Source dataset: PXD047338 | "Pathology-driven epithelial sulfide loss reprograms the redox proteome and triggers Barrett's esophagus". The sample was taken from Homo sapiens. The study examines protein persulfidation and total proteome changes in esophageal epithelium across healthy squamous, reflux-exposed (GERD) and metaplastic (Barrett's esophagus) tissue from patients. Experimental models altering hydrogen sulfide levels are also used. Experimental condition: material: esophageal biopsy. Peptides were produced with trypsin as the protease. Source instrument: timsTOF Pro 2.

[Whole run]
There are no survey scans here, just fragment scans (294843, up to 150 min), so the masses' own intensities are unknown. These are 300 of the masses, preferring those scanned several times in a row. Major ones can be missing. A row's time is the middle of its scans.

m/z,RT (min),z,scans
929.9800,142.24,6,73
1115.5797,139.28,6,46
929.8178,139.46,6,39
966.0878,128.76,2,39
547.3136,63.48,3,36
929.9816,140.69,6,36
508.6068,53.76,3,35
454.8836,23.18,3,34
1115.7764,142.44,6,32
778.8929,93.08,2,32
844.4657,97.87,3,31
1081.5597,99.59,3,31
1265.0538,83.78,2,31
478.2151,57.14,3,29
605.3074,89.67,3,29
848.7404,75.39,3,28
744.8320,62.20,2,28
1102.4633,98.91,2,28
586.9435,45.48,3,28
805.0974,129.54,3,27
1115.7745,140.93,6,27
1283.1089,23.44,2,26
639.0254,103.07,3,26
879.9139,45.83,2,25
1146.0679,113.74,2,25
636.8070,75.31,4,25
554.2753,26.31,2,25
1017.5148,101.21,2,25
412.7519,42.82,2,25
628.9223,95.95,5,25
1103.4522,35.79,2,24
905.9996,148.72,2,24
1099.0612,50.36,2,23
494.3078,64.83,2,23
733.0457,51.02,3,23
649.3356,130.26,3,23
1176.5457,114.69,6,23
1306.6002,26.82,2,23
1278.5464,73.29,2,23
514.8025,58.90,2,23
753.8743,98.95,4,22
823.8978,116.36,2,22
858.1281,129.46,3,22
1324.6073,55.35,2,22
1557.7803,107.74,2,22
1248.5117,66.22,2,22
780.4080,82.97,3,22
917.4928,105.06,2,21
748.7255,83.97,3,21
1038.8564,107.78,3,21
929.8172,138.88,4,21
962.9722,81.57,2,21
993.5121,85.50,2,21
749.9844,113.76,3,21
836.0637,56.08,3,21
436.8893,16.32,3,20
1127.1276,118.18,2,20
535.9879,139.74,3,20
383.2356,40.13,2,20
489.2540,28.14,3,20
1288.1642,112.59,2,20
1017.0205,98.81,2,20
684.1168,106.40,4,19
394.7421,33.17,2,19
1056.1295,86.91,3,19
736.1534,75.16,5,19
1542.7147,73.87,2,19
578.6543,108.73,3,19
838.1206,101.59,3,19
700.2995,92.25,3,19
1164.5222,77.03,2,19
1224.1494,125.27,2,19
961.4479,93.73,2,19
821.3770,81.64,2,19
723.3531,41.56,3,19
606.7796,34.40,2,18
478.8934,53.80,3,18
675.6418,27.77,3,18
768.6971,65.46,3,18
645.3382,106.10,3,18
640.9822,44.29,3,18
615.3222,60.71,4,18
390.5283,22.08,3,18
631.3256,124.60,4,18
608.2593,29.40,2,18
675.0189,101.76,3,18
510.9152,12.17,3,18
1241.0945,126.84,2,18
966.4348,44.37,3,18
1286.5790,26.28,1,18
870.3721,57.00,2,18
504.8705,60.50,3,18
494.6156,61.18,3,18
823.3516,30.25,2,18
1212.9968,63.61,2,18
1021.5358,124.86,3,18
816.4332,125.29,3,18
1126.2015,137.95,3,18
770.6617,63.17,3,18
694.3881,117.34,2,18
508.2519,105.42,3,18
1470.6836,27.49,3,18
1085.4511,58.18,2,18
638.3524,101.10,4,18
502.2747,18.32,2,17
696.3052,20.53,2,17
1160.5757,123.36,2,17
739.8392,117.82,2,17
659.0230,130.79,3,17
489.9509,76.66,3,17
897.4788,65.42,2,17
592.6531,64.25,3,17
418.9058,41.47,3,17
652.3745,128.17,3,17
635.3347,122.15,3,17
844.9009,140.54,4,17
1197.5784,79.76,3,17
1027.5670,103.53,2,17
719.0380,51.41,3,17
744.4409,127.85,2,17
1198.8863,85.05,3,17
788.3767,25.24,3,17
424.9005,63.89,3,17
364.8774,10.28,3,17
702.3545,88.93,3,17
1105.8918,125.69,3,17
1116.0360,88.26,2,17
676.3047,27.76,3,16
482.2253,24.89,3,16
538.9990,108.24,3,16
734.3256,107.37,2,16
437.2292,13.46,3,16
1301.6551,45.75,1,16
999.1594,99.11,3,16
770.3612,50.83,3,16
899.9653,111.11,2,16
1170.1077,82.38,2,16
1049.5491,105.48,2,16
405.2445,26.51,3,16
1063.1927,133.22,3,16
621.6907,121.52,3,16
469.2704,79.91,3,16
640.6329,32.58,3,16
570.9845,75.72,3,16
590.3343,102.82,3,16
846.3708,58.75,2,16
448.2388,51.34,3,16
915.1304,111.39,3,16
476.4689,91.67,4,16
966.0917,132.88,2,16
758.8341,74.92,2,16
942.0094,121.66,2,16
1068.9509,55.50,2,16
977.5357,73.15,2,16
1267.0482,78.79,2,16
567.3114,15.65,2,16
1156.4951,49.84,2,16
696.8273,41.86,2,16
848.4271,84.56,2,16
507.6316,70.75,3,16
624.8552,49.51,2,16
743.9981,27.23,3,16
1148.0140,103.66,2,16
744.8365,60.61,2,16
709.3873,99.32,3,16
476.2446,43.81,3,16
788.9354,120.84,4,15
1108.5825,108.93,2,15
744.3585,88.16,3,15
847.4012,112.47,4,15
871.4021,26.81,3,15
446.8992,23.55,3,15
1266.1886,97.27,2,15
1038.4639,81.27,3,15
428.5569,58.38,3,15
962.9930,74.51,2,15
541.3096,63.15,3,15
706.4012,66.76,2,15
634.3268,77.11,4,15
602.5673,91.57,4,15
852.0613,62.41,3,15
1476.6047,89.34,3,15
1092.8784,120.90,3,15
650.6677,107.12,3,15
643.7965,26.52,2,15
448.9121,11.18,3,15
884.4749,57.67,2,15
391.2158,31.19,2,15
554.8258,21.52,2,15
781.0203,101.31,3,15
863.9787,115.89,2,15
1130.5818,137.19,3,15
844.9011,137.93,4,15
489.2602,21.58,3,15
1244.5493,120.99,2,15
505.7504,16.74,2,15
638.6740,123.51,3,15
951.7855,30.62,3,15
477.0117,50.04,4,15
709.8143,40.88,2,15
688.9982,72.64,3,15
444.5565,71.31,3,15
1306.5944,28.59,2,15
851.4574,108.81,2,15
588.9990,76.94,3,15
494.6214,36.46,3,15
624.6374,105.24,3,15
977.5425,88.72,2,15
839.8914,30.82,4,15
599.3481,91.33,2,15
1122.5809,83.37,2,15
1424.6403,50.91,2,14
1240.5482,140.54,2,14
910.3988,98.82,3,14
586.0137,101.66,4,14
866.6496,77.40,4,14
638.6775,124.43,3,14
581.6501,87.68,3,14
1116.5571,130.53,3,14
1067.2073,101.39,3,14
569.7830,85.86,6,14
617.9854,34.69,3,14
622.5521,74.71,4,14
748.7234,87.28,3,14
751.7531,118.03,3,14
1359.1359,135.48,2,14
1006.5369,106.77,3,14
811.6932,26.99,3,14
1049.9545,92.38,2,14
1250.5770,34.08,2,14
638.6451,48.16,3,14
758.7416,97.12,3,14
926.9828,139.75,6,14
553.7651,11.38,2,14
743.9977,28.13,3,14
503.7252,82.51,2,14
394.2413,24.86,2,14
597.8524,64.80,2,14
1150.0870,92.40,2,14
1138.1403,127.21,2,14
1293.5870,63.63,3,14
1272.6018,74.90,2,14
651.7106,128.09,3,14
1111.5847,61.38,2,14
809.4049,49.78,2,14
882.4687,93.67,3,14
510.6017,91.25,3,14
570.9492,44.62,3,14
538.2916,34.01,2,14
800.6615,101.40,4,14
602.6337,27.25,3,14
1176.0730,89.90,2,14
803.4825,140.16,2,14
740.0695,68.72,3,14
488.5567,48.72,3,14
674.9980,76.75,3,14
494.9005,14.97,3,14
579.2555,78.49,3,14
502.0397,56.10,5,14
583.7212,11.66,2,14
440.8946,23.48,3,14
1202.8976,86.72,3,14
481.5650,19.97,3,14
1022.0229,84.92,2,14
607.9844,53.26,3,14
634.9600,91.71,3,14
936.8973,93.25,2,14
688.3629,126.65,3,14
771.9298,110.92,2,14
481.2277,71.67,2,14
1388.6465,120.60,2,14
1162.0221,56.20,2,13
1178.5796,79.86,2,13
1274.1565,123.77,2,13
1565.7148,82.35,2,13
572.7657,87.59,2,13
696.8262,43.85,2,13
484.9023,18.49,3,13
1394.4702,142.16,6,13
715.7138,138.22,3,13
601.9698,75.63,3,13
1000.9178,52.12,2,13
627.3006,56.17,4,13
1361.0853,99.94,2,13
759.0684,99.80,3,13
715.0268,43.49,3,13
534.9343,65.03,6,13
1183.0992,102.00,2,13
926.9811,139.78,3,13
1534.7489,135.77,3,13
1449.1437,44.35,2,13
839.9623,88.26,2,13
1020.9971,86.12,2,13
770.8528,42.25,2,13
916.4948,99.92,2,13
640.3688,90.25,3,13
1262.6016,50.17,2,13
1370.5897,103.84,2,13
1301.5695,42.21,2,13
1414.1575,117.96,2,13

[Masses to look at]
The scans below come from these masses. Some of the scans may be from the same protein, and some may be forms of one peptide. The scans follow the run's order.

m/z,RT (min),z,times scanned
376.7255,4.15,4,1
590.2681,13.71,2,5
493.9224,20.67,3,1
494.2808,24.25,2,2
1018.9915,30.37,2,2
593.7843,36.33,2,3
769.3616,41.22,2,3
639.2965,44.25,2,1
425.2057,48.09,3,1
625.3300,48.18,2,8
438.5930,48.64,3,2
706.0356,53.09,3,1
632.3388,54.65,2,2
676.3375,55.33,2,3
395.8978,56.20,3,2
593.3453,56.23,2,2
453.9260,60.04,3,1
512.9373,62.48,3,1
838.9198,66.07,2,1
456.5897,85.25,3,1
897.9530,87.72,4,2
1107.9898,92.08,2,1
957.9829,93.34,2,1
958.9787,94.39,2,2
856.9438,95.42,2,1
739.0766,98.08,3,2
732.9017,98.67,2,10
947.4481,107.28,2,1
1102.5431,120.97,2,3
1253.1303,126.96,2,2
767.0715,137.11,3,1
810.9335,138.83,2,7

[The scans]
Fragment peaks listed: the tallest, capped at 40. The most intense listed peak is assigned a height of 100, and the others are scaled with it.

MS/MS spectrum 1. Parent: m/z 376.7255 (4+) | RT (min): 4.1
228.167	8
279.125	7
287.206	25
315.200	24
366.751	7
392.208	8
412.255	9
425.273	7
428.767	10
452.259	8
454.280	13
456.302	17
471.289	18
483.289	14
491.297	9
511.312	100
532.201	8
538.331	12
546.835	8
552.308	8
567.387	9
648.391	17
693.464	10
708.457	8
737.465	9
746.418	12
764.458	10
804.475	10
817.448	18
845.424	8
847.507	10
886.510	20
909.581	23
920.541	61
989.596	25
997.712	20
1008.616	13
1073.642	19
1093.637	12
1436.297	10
Proposed peptide: unassigned

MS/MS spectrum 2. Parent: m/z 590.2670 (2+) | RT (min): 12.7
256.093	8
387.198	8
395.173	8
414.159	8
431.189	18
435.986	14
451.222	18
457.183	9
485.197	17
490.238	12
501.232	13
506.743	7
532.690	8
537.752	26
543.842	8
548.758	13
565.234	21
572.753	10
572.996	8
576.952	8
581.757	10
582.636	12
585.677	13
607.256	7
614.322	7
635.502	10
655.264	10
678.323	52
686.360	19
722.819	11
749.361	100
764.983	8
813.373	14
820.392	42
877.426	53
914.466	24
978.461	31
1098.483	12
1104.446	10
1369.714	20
Proposed peptide: SNTGAAIDQM(ox)R - 90%
Assignments: 414.159 = b5-NH3; 431.189 = b5; 485.197 = b6-NH3; 537.752 = y10-H2O(2+); 565.234 = y4; 581.757 = precursor-NH3(2+); 614.322 = y5-CH4SO; 678.323 = y5; 749.361 = y6; 820.392 = y7; 877.426 = y8; 914.466 = y9-CH4SO; 978.461 = y9

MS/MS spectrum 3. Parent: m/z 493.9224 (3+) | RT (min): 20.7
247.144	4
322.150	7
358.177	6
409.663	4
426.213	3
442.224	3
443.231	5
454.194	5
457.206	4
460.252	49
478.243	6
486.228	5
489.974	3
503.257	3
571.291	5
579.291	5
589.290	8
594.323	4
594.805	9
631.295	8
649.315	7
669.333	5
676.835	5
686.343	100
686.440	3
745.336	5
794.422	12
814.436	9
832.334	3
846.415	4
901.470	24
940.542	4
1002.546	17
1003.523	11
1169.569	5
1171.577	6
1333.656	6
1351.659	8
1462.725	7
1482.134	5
Proposed peptide: KYWTSKPEPSTR - 99%
Assignments: 460.252 = y4; 478.243 = b3; 503.257 = internal WTSK; 579.291 = b4; 589.290 = y5; 594.805 = y10(2+); 686.343 = y6; 794.422 = b6; 814.436 = y7; 901.470 = y8; 1171.577 = y10-NH3; 1333.656 = y11-H2O; 1351.659 = y11

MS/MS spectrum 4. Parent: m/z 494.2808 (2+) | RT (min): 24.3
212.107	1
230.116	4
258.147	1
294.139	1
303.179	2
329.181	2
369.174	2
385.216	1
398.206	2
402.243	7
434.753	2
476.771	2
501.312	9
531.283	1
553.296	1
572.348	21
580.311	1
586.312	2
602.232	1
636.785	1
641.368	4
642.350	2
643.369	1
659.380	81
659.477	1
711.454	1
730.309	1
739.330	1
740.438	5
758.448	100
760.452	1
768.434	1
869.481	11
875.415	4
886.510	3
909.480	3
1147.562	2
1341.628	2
Proposed peptide: TQVSAVVQR - 99%
Assignments: 230.116 = b2; 303.179 = y2; 329.181 = b3; 385.216 = y3-NH3; 398.206 = b4-H2O; 402.243 = y3; 434.753 = y8-H2O(2+); 501.312 = y4; 572.348 = y5; 586.312 = b6; 641.368 = y6-H2O; 642.350 = y6-NH3; 659.380 = y6; 740.438 = y7-H2O; 758.448 = y7; 869.481 = y8-NH3; 886.510 = y8

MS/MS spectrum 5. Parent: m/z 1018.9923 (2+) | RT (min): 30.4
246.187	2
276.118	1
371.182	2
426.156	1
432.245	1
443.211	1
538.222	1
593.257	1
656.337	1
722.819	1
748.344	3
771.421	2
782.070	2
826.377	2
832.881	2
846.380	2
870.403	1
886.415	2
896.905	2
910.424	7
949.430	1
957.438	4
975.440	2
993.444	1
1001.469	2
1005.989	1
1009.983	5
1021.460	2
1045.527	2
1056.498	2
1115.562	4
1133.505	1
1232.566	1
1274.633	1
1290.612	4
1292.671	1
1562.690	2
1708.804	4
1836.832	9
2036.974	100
Proposed peptide: SIQGSSTSSSASSTLSHGEVK - 90%
Assignments: 276.118 = internal SST; 432.245 = y4; 656.337 = y6; 748.344 = b8; 826.377 = y17(2+); 846.380 = y18-NH3(2+); 910.424 = y19-NH3(2+); 975.440 = b11-H2O; 993.444 = b11; 1009.983 = precursor-H2O(2+); 1115.562 = y11; 1708.804 = y18; 1836.832 = y19; 2036.974 = precursor

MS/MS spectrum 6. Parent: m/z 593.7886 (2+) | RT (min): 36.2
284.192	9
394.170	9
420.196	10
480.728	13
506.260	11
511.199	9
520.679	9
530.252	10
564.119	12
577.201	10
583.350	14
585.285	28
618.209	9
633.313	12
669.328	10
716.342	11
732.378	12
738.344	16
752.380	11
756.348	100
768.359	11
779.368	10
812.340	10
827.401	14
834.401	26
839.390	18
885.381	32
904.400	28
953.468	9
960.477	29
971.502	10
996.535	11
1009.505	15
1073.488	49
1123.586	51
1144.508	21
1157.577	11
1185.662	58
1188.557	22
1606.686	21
Proposed peptide: LGLM(ox)SYSNSAK - 99%
Assignments: 284.192 = b3; 506.260 = y5; 585.285 = precursor-NH3(2+); 669.328 = y6; 738.344 = y7-H2O; 756.348 = y7; 768.359 = b7; 839.390 = y8-CH4SO; 885.381 = y8-H2O; 1073.488 = y10

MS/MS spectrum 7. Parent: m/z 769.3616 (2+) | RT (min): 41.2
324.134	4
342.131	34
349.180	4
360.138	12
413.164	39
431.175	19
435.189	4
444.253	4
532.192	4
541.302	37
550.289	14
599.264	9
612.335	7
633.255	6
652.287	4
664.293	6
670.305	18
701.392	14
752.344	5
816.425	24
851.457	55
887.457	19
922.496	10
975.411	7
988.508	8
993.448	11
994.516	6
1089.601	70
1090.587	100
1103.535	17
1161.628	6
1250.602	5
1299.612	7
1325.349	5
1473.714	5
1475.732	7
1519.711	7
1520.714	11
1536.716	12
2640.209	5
Proposed peptide: SSLM(ox)DTADGVPVSSR - 90%
Assignments: 349.180 = y3; 435.189 = b4; 633.255 = b6-H2O; 701.392 = y7; 816.425 = y8; 887.457 = y9; 975.411 = b10-H2O; 988.508 = y10; 1103.535 = y11; 1299.612 = b14-CH4SO

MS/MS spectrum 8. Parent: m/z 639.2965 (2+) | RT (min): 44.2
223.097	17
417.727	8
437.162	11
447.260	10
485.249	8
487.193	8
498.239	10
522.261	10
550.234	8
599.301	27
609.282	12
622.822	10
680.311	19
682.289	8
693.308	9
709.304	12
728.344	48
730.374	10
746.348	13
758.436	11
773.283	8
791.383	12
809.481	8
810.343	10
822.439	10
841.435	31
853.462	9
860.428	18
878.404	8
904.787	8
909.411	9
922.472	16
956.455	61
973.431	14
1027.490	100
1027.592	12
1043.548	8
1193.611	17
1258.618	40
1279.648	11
Proposed peptide: SYADLETYSTK - 99%
Assignments: 437.162 = b4; 599.301 = y5; 728.344 = y6; 841.435 = y7; 956.455 = y8; 1027.490 = y9

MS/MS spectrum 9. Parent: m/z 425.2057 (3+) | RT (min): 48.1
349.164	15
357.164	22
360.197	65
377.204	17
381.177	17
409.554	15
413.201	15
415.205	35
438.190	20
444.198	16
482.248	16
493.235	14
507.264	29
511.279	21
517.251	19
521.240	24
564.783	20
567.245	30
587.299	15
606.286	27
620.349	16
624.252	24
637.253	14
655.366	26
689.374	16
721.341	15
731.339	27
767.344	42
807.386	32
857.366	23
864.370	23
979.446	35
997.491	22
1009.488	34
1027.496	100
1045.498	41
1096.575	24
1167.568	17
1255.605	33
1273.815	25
Proposed peptide: DIKGESLFQGR with an aluminium ion in place of three protons (+23.958 Da); the site is not settled - 90%
Assignments: 360.197 = y3; 381.177 = b3; 438.190 = b4; 507.264 = y4; 511.279 = y9(2+); 567.245 = b5; 620.349 = y5; 689.374 = y6-H2O; 767.344 = b7

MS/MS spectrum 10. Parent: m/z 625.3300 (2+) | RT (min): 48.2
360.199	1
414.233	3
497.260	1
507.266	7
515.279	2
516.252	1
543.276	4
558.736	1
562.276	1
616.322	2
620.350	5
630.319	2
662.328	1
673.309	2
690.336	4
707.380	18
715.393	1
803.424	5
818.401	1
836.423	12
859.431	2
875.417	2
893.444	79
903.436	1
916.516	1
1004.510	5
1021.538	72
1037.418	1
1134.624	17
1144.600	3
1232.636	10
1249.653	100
Compared with scan 9, this peptide measures about 23.95 Da lighter. Shared peaks include scan 9's y3, y4 and y5. Moved by the same mass: scan 9's b4 to 414.233.
Proposed peptide: DIKGESLFQGR - 99%
Assignments: 360.199 = y3; 414.233 = b4; 507.266 = y4; 515.279 = a5; 543.276 = b5; 616.322 = precursor-H2O(2+); 620.350 = y5; 707.380 = y6; 836.423 = y7; 893.444 = y8; 1004.510 = y9-NH3; 1021.538 = y9; 1134.624 = y10; 1249.653 = precursor

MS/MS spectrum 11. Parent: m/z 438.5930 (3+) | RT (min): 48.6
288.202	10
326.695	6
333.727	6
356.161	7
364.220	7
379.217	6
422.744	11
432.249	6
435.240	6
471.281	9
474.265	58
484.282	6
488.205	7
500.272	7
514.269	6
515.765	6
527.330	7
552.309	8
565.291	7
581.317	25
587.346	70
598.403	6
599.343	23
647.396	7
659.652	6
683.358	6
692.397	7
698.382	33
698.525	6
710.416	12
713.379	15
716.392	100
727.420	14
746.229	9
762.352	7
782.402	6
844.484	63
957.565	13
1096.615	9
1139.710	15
Proposed peptide: KVEIKELGELR - 99%
Assignments: 288.202 = y2; 364.220 = b6(2+); 422.744 = y7(2+); 474.265 = y4; 500.272 = internal EIKE; 587.346 = y5; 698.382 = y6-H2O; 716.392 = y6; 844.484 = y7; 957.565 = y8

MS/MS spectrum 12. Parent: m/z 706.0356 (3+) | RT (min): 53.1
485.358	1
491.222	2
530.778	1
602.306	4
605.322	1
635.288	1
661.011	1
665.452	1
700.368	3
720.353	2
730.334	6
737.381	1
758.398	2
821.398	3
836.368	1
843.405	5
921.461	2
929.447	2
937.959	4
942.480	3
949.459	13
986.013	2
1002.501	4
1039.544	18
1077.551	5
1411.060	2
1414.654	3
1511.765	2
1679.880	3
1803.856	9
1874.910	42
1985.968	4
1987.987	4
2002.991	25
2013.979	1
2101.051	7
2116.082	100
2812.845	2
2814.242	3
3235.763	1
Proposed peptide: LKAYEDQTKPVLEYYQK - 99%
Assignments: 530.778 = b9-NH3(2+); 605.322 = b5; 700.368 = precursor-NH3(3+); 720.353 = b6; 730.334 = y5; 758.398 = b13(2+); 843.405 = y6; 921.461 = b15(2+); 929.447 = y15-NH3(2+); 937.959 = y15(2+); 942.480 = y7; 949.459 = b8; 1039.544 = y8; 1077.551 = b9; 1511.765 = y12; 1803.856 = y14; 1874.910 = y15; 1985.968 = y16-NH3; 2002.991 = y16; 2116.082 = precursor

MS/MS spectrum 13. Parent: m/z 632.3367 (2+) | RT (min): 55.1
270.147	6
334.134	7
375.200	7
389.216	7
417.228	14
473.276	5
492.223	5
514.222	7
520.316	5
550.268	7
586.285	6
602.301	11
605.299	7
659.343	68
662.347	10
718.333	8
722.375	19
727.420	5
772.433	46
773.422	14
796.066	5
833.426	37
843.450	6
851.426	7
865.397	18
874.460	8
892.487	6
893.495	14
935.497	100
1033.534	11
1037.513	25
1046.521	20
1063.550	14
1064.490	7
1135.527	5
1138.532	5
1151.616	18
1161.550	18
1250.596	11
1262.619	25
Proposed peptide: LSQYLGNIAER - 99%
Assignments: 375.200 = y3; 659.343 = y6; 662.347 = b6; 772.433 = y7; 935.497 = y8; 1046.521 = y9-NH3; 1063.550 = y9

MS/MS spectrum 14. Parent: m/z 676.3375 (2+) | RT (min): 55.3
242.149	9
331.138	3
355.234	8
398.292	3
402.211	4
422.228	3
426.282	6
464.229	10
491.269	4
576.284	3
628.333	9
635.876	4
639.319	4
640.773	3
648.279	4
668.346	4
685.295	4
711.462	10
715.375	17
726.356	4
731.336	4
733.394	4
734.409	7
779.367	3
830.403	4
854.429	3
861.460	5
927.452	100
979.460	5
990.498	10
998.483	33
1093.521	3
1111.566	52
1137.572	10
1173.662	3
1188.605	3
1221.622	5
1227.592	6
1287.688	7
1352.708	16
Proposed peptide: no peptide assigned

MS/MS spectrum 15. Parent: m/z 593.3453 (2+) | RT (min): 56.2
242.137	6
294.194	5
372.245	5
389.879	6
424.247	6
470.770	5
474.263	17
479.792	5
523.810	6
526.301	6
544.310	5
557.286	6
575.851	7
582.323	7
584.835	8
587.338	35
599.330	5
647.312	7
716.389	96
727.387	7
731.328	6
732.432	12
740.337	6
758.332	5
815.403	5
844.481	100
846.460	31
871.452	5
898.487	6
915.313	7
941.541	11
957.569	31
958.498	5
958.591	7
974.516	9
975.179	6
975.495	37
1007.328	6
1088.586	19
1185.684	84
Against scan 11, this peptide measures about 128.08 Da lighter. The peaks in common include scan 11's y4, y5, y6, y7 and y8.
Proposed peptide: VEIKELGELR - 99%
Assignments: 470.770 = y8-NH3(2+); 474.263 = y4; 584.835 = precursor-NH3(2+); 587.338 = y5; 599.330 = b5; 716.389 = y6; 844.481 = y7; 898.487 = b8; 957.569 = y8

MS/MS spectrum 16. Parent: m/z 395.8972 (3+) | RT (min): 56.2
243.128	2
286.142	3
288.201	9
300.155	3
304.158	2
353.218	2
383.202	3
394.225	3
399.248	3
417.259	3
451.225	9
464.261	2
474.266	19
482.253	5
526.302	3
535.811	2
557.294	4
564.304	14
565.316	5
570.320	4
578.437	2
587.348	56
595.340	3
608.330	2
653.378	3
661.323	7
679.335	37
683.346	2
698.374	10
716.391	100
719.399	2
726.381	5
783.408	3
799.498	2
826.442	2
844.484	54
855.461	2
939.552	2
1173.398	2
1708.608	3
Same neutral mass as scan 15, in a different charge state and at about the same time. The peaks in common include scan 15's y4, y5, y6 and y7.
Proposed peptide: VEIKELGELR - 99%
Assignments: 288.201 = y2; 300.155 = internal ELG; 474.266 = y4; 570.320 = y5-NH3; 587.348 = y5; 698.374 = y6-H2O; 716.391 = y6; 844.484 = y7; 939.552 = y8-H2O

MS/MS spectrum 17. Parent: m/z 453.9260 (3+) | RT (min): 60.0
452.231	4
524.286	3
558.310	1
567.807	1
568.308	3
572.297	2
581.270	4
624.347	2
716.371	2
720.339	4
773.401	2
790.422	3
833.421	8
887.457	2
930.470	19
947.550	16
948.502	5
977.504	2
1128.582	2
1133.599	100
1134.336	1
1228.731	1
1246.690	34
Proposed peptide: LLSVPLREGYGR - 85%
Assignments: 452.231 = y4; 558.310 = y10-H2O(2+); 581.270 = y5; 716.371 = internal PLREGY; 720.339 = y6-NH3; 833.421 = y7-NH3; 930.470 = y8-NH3; 947.550 = b9-H2O; 1133.599 = y10; 1246.690 = y11

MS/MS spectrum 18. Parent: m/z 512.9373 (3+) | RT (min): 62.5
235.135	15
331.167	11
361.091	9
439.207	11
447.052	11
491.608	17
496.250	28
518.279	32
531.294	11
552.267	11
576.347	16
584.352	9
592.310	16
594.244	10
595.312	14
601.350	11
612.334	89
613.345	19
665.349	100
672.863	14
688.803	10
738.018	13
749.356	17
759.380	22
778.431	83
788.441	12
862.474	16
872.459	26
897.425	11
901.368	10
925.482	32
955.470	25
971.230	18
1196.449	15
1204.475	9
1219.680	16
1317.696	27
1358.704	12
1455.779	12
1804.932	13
Proposed peptide: KAQANVM(ox)LFLEEK - 90%
Assignments: 491.608 = precursor-CH4SO(3+); 496.250 = b5-NH3; 518.279 = y4; 595.312 = b6-NH3; 665.349 = y5; 759.380 = b7; 778.431 = y6; 872.459 = b8

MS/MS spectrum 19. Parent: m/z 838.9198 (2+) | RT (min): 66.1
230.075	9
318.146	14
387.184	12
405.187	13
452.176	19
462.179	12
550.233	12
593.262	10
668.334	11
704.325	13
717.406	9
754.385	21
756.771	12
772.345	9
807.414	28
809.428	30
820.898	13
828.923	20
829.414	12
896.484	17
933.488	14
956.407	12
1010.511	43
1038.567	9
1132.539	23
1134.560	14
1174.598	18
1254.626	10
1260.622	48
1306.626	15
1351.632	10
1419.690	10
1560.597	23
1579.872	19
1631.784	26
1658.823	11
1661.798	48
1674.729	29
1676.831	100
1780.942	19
Proposed peptide: VAM(ox)VSYNSGTSYLIR - 90%
Assignments: 318.146 = b3; 896.484 = y8; 1010.511 = y9; 1260.622 = y11; 1676.831 = precursor

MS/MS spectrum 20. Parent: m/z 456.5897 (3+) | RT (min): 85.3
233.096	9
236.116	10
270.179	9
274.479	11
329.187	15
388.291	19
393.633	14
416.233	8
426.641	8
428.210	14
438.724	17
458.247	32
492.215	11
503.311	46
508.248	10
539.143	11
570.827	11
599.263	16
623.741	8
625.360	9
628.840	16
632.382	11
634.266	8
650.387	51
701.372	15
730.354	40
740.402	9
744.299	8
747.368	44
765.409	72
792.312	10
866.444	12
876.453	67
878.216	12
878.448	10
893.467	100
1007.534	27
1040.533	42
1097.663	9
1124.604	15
Proposed peptide: IITFQDFDKLK - 99%
Assignments: 388.291 = y3; 438.724 = y7-NH3(2+); 503.311 = y4; 632.382 = y5-H2O; 650.387 = y5; 765.409 = y6; 876.453 = y7-NH3; 893.467 = y7; 1040.533 = y8

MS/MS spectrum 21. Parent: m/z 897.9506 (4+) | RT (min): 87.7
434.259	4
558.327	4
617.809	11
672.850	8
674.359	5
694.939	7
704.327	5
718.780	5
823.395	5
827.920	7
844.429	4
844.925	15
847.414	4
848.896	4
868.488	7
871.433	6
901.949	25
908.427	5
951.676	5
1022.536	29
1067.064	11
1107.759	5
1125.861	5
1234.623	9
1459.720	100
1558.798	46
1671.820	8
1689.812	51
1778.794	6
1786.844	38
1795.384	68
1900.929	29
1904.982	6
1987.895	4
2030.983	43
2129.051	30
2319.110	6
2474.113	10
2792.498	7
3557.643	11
Proposed peptide: RPPLKEFFVDDSEEIVEVPQPDPNQPKPEGR - 90%
Assignments: 617.809 = y11(2+); 672.850 = b11(2+); 844.429 = y15(2+); 868.488 = b7; 901.949 = b15(2+); 1022.536 = y9; 1234.623 = y11; 1459.720 = y13; 1558.798 = y14; 1671.820 = b14-H2O; 1689.812 = b14; 2030.983 = b17

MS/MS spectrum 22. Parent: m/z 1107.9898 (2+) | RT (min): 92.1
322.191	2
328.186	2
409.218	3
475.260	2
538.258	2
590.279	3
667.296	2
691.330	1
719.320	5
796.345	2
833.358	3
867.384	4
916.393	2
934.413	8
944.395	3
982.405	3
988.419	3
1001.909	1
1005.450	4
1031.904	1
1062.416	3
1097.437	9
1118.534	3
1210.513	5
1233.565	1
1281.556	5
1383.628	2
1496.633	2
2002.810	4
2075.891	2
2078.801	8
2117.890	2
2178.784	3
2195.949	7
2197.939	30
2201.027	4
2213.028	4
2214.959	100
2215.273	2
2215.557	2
Proposed peptide: VIDFDENTALDDAEEESFR - 99%
Assignments: 322.191 = y2; 328.186 = b3; 409.218 = y3; 475.260 = b4; 538.258 = y4; 590.279 = b5; 667.296 = y5; 691.330 = a6; 719.320 = b6; 796.345 = y6; 833.358 = b7; 867.384 = y7; 916.393 = b8-H2O; 934.413 = b8; 944.395 = y16(2+); 982.405 = y8; 988.419 = b9-NH3; 1001.909 = y17(2+); 1005.450 = b9; 1097.437 = y9; 1118.534 = b10; 1210.513 = y10; 1233.565 = b11; 1281.556 = y11; 1496.633 = y13; 2002.810 = y17; 2214.959 = precursor

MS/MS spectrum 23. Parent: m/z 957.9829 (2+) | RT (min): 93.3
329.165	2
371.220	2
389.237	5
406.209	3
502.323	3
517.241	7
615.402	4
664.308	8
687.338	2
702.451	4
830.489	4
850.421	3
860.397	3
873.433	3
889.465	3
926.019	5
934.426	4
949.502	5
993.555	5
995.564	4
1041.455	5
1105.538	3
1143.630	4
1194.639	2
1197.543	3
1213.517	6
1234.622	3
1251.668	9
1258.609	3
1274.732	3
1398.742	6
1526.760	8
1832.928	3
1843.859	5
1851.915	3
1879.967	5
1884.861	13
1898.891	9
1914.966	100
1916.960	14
Proposed peptide: IGM(ox)AQFGSNYQSIIELK - 99%
Assignments: 371.220 = y3-H2O; 389.237 = y3; 502.323 = y4; 517.241 = b5; 615.402 = y5; 664.308 = b6; 702.451 = y6; 830.489 = y7; 993.555 = y8; 1194.639 = y10; 1213.517 = b11; 1234.622 = y11-NH3; 1251.668 = y11; 1398.742 = y12; 1526.760 = b14

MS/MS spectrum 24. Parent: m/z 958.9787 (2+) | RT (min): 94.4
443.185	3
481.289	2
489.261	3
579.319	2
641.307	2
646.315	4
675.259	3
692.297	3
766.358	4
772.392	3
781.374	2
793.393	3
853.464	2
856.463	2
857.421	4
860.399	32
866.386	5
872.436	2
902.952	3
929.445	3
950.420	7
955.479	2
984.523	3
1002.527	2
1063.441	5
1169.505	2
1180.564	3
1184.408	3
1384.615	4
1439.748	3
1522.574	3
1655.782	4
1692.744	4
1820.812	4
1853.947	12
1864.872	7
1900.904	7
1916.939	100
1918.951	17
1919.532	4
Proposed peptide: WFGSDVLQQPLPSM(ox)PAK - 90%
Assignments: 646.315 = y6; 692.297 = b6; 856.463 = y8; 857.421 = y16-NH3(2+); 984.523 = y9; 1439.748 = y13; 1916.939 = precursor

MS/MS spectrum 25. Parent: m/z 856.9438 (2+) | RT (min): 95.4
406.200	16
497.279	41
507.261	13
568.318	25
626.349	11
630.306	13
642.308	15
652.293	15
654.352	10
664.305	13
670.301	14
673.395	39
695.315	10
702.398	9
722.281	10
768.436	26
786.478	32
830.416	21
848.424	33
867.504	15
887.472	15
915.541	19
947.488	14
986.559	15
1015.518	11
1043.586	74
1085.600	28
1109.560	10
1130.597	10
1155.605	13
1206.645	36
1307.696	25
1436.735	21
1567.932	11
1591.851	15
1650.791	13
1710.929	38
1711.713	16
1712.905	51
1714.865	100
Proposed peptide: YLETYGAELTANVLR - 99%
Assignments: 406.200 = b3; 642.308 = a5; 652.293 = b5-H2O; 654.352 = y12(2+); 670.301 = b5; 673.395 = y6; 786.478 = y7; 848.424 = precursor-NH3(2+); 915.541 = y8; 986.559 = y9; 1043.586 = y10; 1206.645 = y11; 1307.696 = y12; 1436.735 = y13

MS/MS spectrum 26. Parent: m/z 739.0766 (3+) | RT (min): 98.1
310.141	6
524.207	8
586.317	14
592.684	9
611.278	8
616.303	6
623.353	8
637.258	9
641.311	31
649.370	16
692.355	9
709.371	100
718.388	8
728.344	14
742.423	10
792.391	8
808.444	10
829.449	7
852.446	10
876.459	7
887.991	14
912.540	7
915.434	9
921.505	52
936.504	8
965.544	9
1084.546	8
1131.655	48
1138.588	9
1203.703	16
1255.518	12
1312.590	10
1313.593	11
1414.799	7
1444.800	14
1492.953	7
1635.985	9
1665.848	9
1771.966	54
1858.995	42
Proposed peptide: GSVISPTELEAPILVPHTAQR - 90%
Assignments: 641.311 = internal PTELEA; 692.355 = y6-NH3; 709.371 = y6; 808.444 = y7; 829.449 = y15-NH3(2+); 921.505 = b18(2+); 1084.546 = b11; 1131.655 = y10; 1444.800 = y13; 1771.966 = y16; 1858.995 = y17

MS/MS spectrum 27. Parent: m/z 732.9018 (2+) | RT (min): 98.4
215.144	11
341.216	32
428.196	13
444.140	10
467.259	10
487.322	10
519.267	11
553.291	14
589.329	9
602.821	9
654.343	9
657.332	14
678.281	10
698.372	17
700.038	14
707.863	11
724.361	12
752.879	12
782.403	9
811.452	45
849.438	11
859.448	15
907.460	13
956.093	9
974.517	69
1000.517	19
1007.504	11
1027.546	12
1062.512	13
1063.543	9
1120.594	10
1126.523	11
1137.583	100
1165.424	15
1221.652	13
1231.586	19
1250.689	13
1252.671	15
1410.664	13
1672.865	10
Proposed peptide: TLIYYLDEIPPK - 99%
Assignments: 341.216 = y3; 654.343 = b5; 698.372 = y6; 811.452 = y7; 974.517 = y8; 1137.583 = y9; 1221.652 = b10; 1250.689 = y10

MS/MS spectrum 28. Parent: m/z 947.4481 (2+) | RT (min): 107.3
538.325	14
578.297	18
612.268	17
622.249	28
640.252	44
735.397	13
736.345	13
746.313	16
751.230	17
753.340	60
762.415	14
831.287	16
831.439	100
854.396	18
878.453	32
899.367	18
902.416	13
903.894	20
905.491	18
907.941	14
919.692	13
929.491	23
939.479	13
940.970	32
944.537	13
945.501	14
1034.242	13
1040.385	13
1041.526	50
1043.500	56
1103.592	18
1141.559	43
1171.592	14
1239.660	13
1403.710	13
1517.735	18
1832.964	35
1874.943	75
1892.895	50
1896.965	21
Proposed peptide: TEFDFITYDNQLLM(ox)K - 90%
Assignments: 612.268 = a5; 622.249 = b5-H2O; 640.252 = b5; 753.340 = b6; 762.415 = y6; 854.396 = b7; 1141.559 = y9

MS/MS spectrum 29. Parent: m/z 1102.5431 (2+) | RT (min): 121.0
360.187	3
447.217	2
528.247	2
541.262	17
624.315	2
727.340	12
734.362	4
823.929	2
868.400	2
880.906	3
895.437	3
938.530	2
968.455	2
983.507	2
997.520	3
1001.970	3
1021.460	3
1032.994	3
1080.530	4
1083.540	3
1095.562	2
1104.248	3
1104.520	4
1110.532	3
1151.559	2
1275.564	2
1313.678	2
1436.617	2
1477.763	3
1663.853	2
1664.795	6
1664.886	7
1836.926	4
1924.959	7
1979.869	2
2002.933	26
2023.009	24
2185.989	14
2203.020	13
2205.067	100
Proposed peptide: GVLETFSGTETNKIWPYVY - 60%
Assignments: 360.187 = internal PYV; 541.262 = y4; 727.340 = y5; 734.362 = b7; 1021.460 = b10; 1104.520 = b11-H2O; 1477.763 = b14; 1663.853 = b15; 2023.009 = b18

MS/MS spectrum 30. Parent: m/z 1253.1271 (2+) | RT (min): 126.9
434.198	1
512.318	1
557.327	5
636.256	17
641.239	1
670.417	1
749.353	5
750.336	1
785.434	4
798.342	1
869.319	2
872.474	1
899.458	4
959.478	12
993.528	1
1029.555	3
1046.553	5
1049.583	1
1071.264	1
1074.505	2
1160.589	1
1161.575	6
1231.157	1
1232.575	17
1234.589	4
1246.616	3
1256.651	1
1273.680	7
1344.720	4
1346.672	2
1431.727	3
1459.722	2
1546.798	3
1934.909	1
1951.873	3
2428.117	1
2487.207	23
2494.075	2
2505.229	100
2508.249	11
Proposed peptide: ALVSSVIDNFNIASDPLISDSGDR - 99%
Assignments: 434.198 = y4; 557.327 = b6; 636.256 = y6; 670.417 = b7; 749.353 = y7; 785.434 = b8; 959.478 = y9; 1046.553 = b10; 1074.505 = y10; 1160.589 = b11; 1232.575 = y12; 1256.651 = b12-NH3; 1273.680 = b12; 1344.720 = b13; 1431.727 = b14; 1459.722 = y14; 1546.798 = b15; 2505.229 = precursor

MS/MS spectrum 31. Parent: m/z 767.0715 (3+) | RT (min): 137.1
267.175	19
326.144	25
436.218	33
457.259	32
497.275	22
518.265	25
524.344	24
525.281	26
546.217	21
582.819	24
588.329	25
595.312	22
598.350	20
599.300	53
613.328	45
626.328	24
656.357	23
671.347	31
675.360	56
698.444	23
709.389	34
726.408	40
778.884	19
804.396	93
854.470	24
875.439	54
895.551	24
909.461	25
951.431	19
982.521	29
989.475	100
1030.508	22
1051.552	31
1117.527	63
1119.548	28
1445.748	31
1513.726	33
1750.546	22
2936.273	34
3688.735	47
Proposed peptide: QAALSAALQQSLQNAESWINR - 90%
Assignments: 588.329 = y4; 595.312 = b7-H2O; 613.328 = b7; 675.360 = y5; 709.389 = b8-NH3; 726.408 = b8; 778.884 = y13-NH3(2+); 804.396 = y6; 854.470 = b9; 875.439 = y7; 982.521 = b10; 989.475 = y8; 1051.552 = b11-H2O; 1117.527 = y9

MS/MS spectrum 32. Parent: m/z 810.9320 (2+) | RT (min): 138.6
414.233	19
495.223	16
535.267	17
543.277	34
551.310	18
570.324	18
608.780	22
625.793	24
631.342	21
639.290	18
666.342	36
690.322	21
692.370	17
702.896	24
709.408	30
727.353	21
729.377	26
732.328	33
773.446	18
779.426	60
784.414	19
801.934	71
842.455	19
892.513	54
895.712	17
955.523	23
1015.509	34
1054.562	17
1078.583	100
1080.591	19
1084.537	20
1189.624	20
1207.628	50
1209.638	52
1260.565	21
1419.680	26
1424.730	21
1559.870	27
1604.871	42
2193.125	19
Proposed peptide: VTNVEWLLDALYGK - 90%
Assignments: 414.233 = b4; 543.277 = b5; 551.310 = y5; 666.342 = y6; 779.426 = y7; 801.934 = precursor-H2O(2+); 892.513 = y8; 955.523 = b8; 1078.583 = y9; 1189.624 = y10-H2O; 1207.628 = y10

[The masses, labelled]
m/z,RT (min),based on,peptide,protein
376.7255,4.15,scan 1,unlabelled,-
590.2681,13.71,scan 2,SNTGAAIDQM(ox)R,COL6A5
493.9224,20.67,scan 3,KYWTSKPEPSTR,TRIM16 (or a close relative)
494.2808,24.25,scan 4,TQVSAVVQR,TRIM16
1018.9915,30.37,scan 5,SIQGSSTSSSASSTLSHGEVK,DIP2B
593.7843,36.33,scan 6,LGLM(ox)SYSNSAK,COL6A5
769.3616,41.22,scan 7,SSLM(ox)DTADGVPVSSR,DIP2B
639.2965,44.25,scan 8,SYADLETYSTK,COL6A5
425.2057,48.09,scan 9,"DIKGESLFQGR and an aluminium ion in place of three protons (+23.958 Da), position not fixed by the fragments",TACSTD2
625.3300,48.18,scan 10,DIKGESLFQGR,TACSTD2
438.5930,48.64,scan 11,KVEIKELGELR,TACSTD2
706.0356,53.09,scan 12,LKAYEDQTKPVLEYYQK,AK3
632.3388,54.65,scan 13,LSQYLGNIAER,COL6A5
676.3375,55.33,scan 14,unlabelled,-
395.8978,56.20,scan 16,VEIKELGELR,TACSTD2
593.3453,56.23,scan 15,VEIKELGELR,TACSTD2
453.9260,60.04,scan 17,LLSVPLREGYGR,PYCARD
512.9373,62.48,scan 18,KAQANVM(ox)LFLEEK,TRIM16 (or a close relative)
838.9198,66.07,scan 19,VAM(ox)VSYNSGTSYLIR,COL6A5
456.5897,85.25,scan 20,IITFQDFDKLK,COL6A5
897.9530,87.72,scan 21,RPPLKEFFVDDSEEIVEVPQPDPNQPKPEGR,DIP2B
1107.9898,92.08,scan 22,VIDFDENTALDDAEEESFR,RCN2
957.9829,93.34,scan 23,IGM(ox)AQFGSNYQSIIELK,COL6A5
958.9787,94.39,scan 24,WFGSDVLQQPLPSM(ox)PAK,EIF4ENIF1
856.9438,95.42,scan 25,YLETYGAELTANVLR,PYCARD
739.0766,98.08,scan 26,GSVISPTELEAPILVPHTAQR,VPS52
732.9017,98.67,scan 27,TLIYYLDEIPPK,TACSTD2
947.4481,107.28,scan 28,TEFDFITYDNQLLM(ox)K,COL6A5
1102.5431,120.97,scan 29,GVLETFSGTETNKIWPYVY (uncertain),"AK3, if the peptide is right"
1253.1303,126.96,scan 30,ALVSSVIDNFNIASDPLISDSGDR,COL6A5
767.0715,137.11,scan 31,QAALSAALQQSLQNAESWINR,DIP2B
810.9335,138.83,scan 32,VTNVEWLLDALYGK,PYCARD

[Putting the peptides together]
- Scans 2, 6, 8, 13, 19, 20, 23, 28 and 30: 9 peptides of Collagen alpha-5(VI) chain (COL6A5, A8TX70). These scans cover residues 274-284, 312-322, 398-408, 1044-1060, 1160-1170, 1374-1384, 1801-1815, 1984-2007 and 2028-2042 of its 2615 residues.
- Scans 3, 4 and 18: 3 peptides of Tripartite motif-containing protein 16 (TRIM16, O95361). These scans cover residues 228-240 and 345-365 of its 564 residues. 2 of the peptides could also come from a close relative.
- Scans 5, 7, 21 and 31: 4 peptides of Disco-interacting protein 2 homolog B (DIP2B, Q9P265). These scans cover residues 157-198, 258-272 and 289-319 of its 1576 residues.
- Scans 9, 10, 11, 15, 16 and 27: 4 peptides of Tumor-associated calcium signal transducer 2 (TACSTD2, P09758). These scans cover residues 229-239, 256-267 and 308-318 of its 323 residues.
- Scans 17, 25 and 32: 3 peptides of Apoptosis-associated speck-like protein containing a CARD (PYCARD, Q9ULZ3). These scans cover residues 27-38, 60-74 and 126-139 of its 195 residues.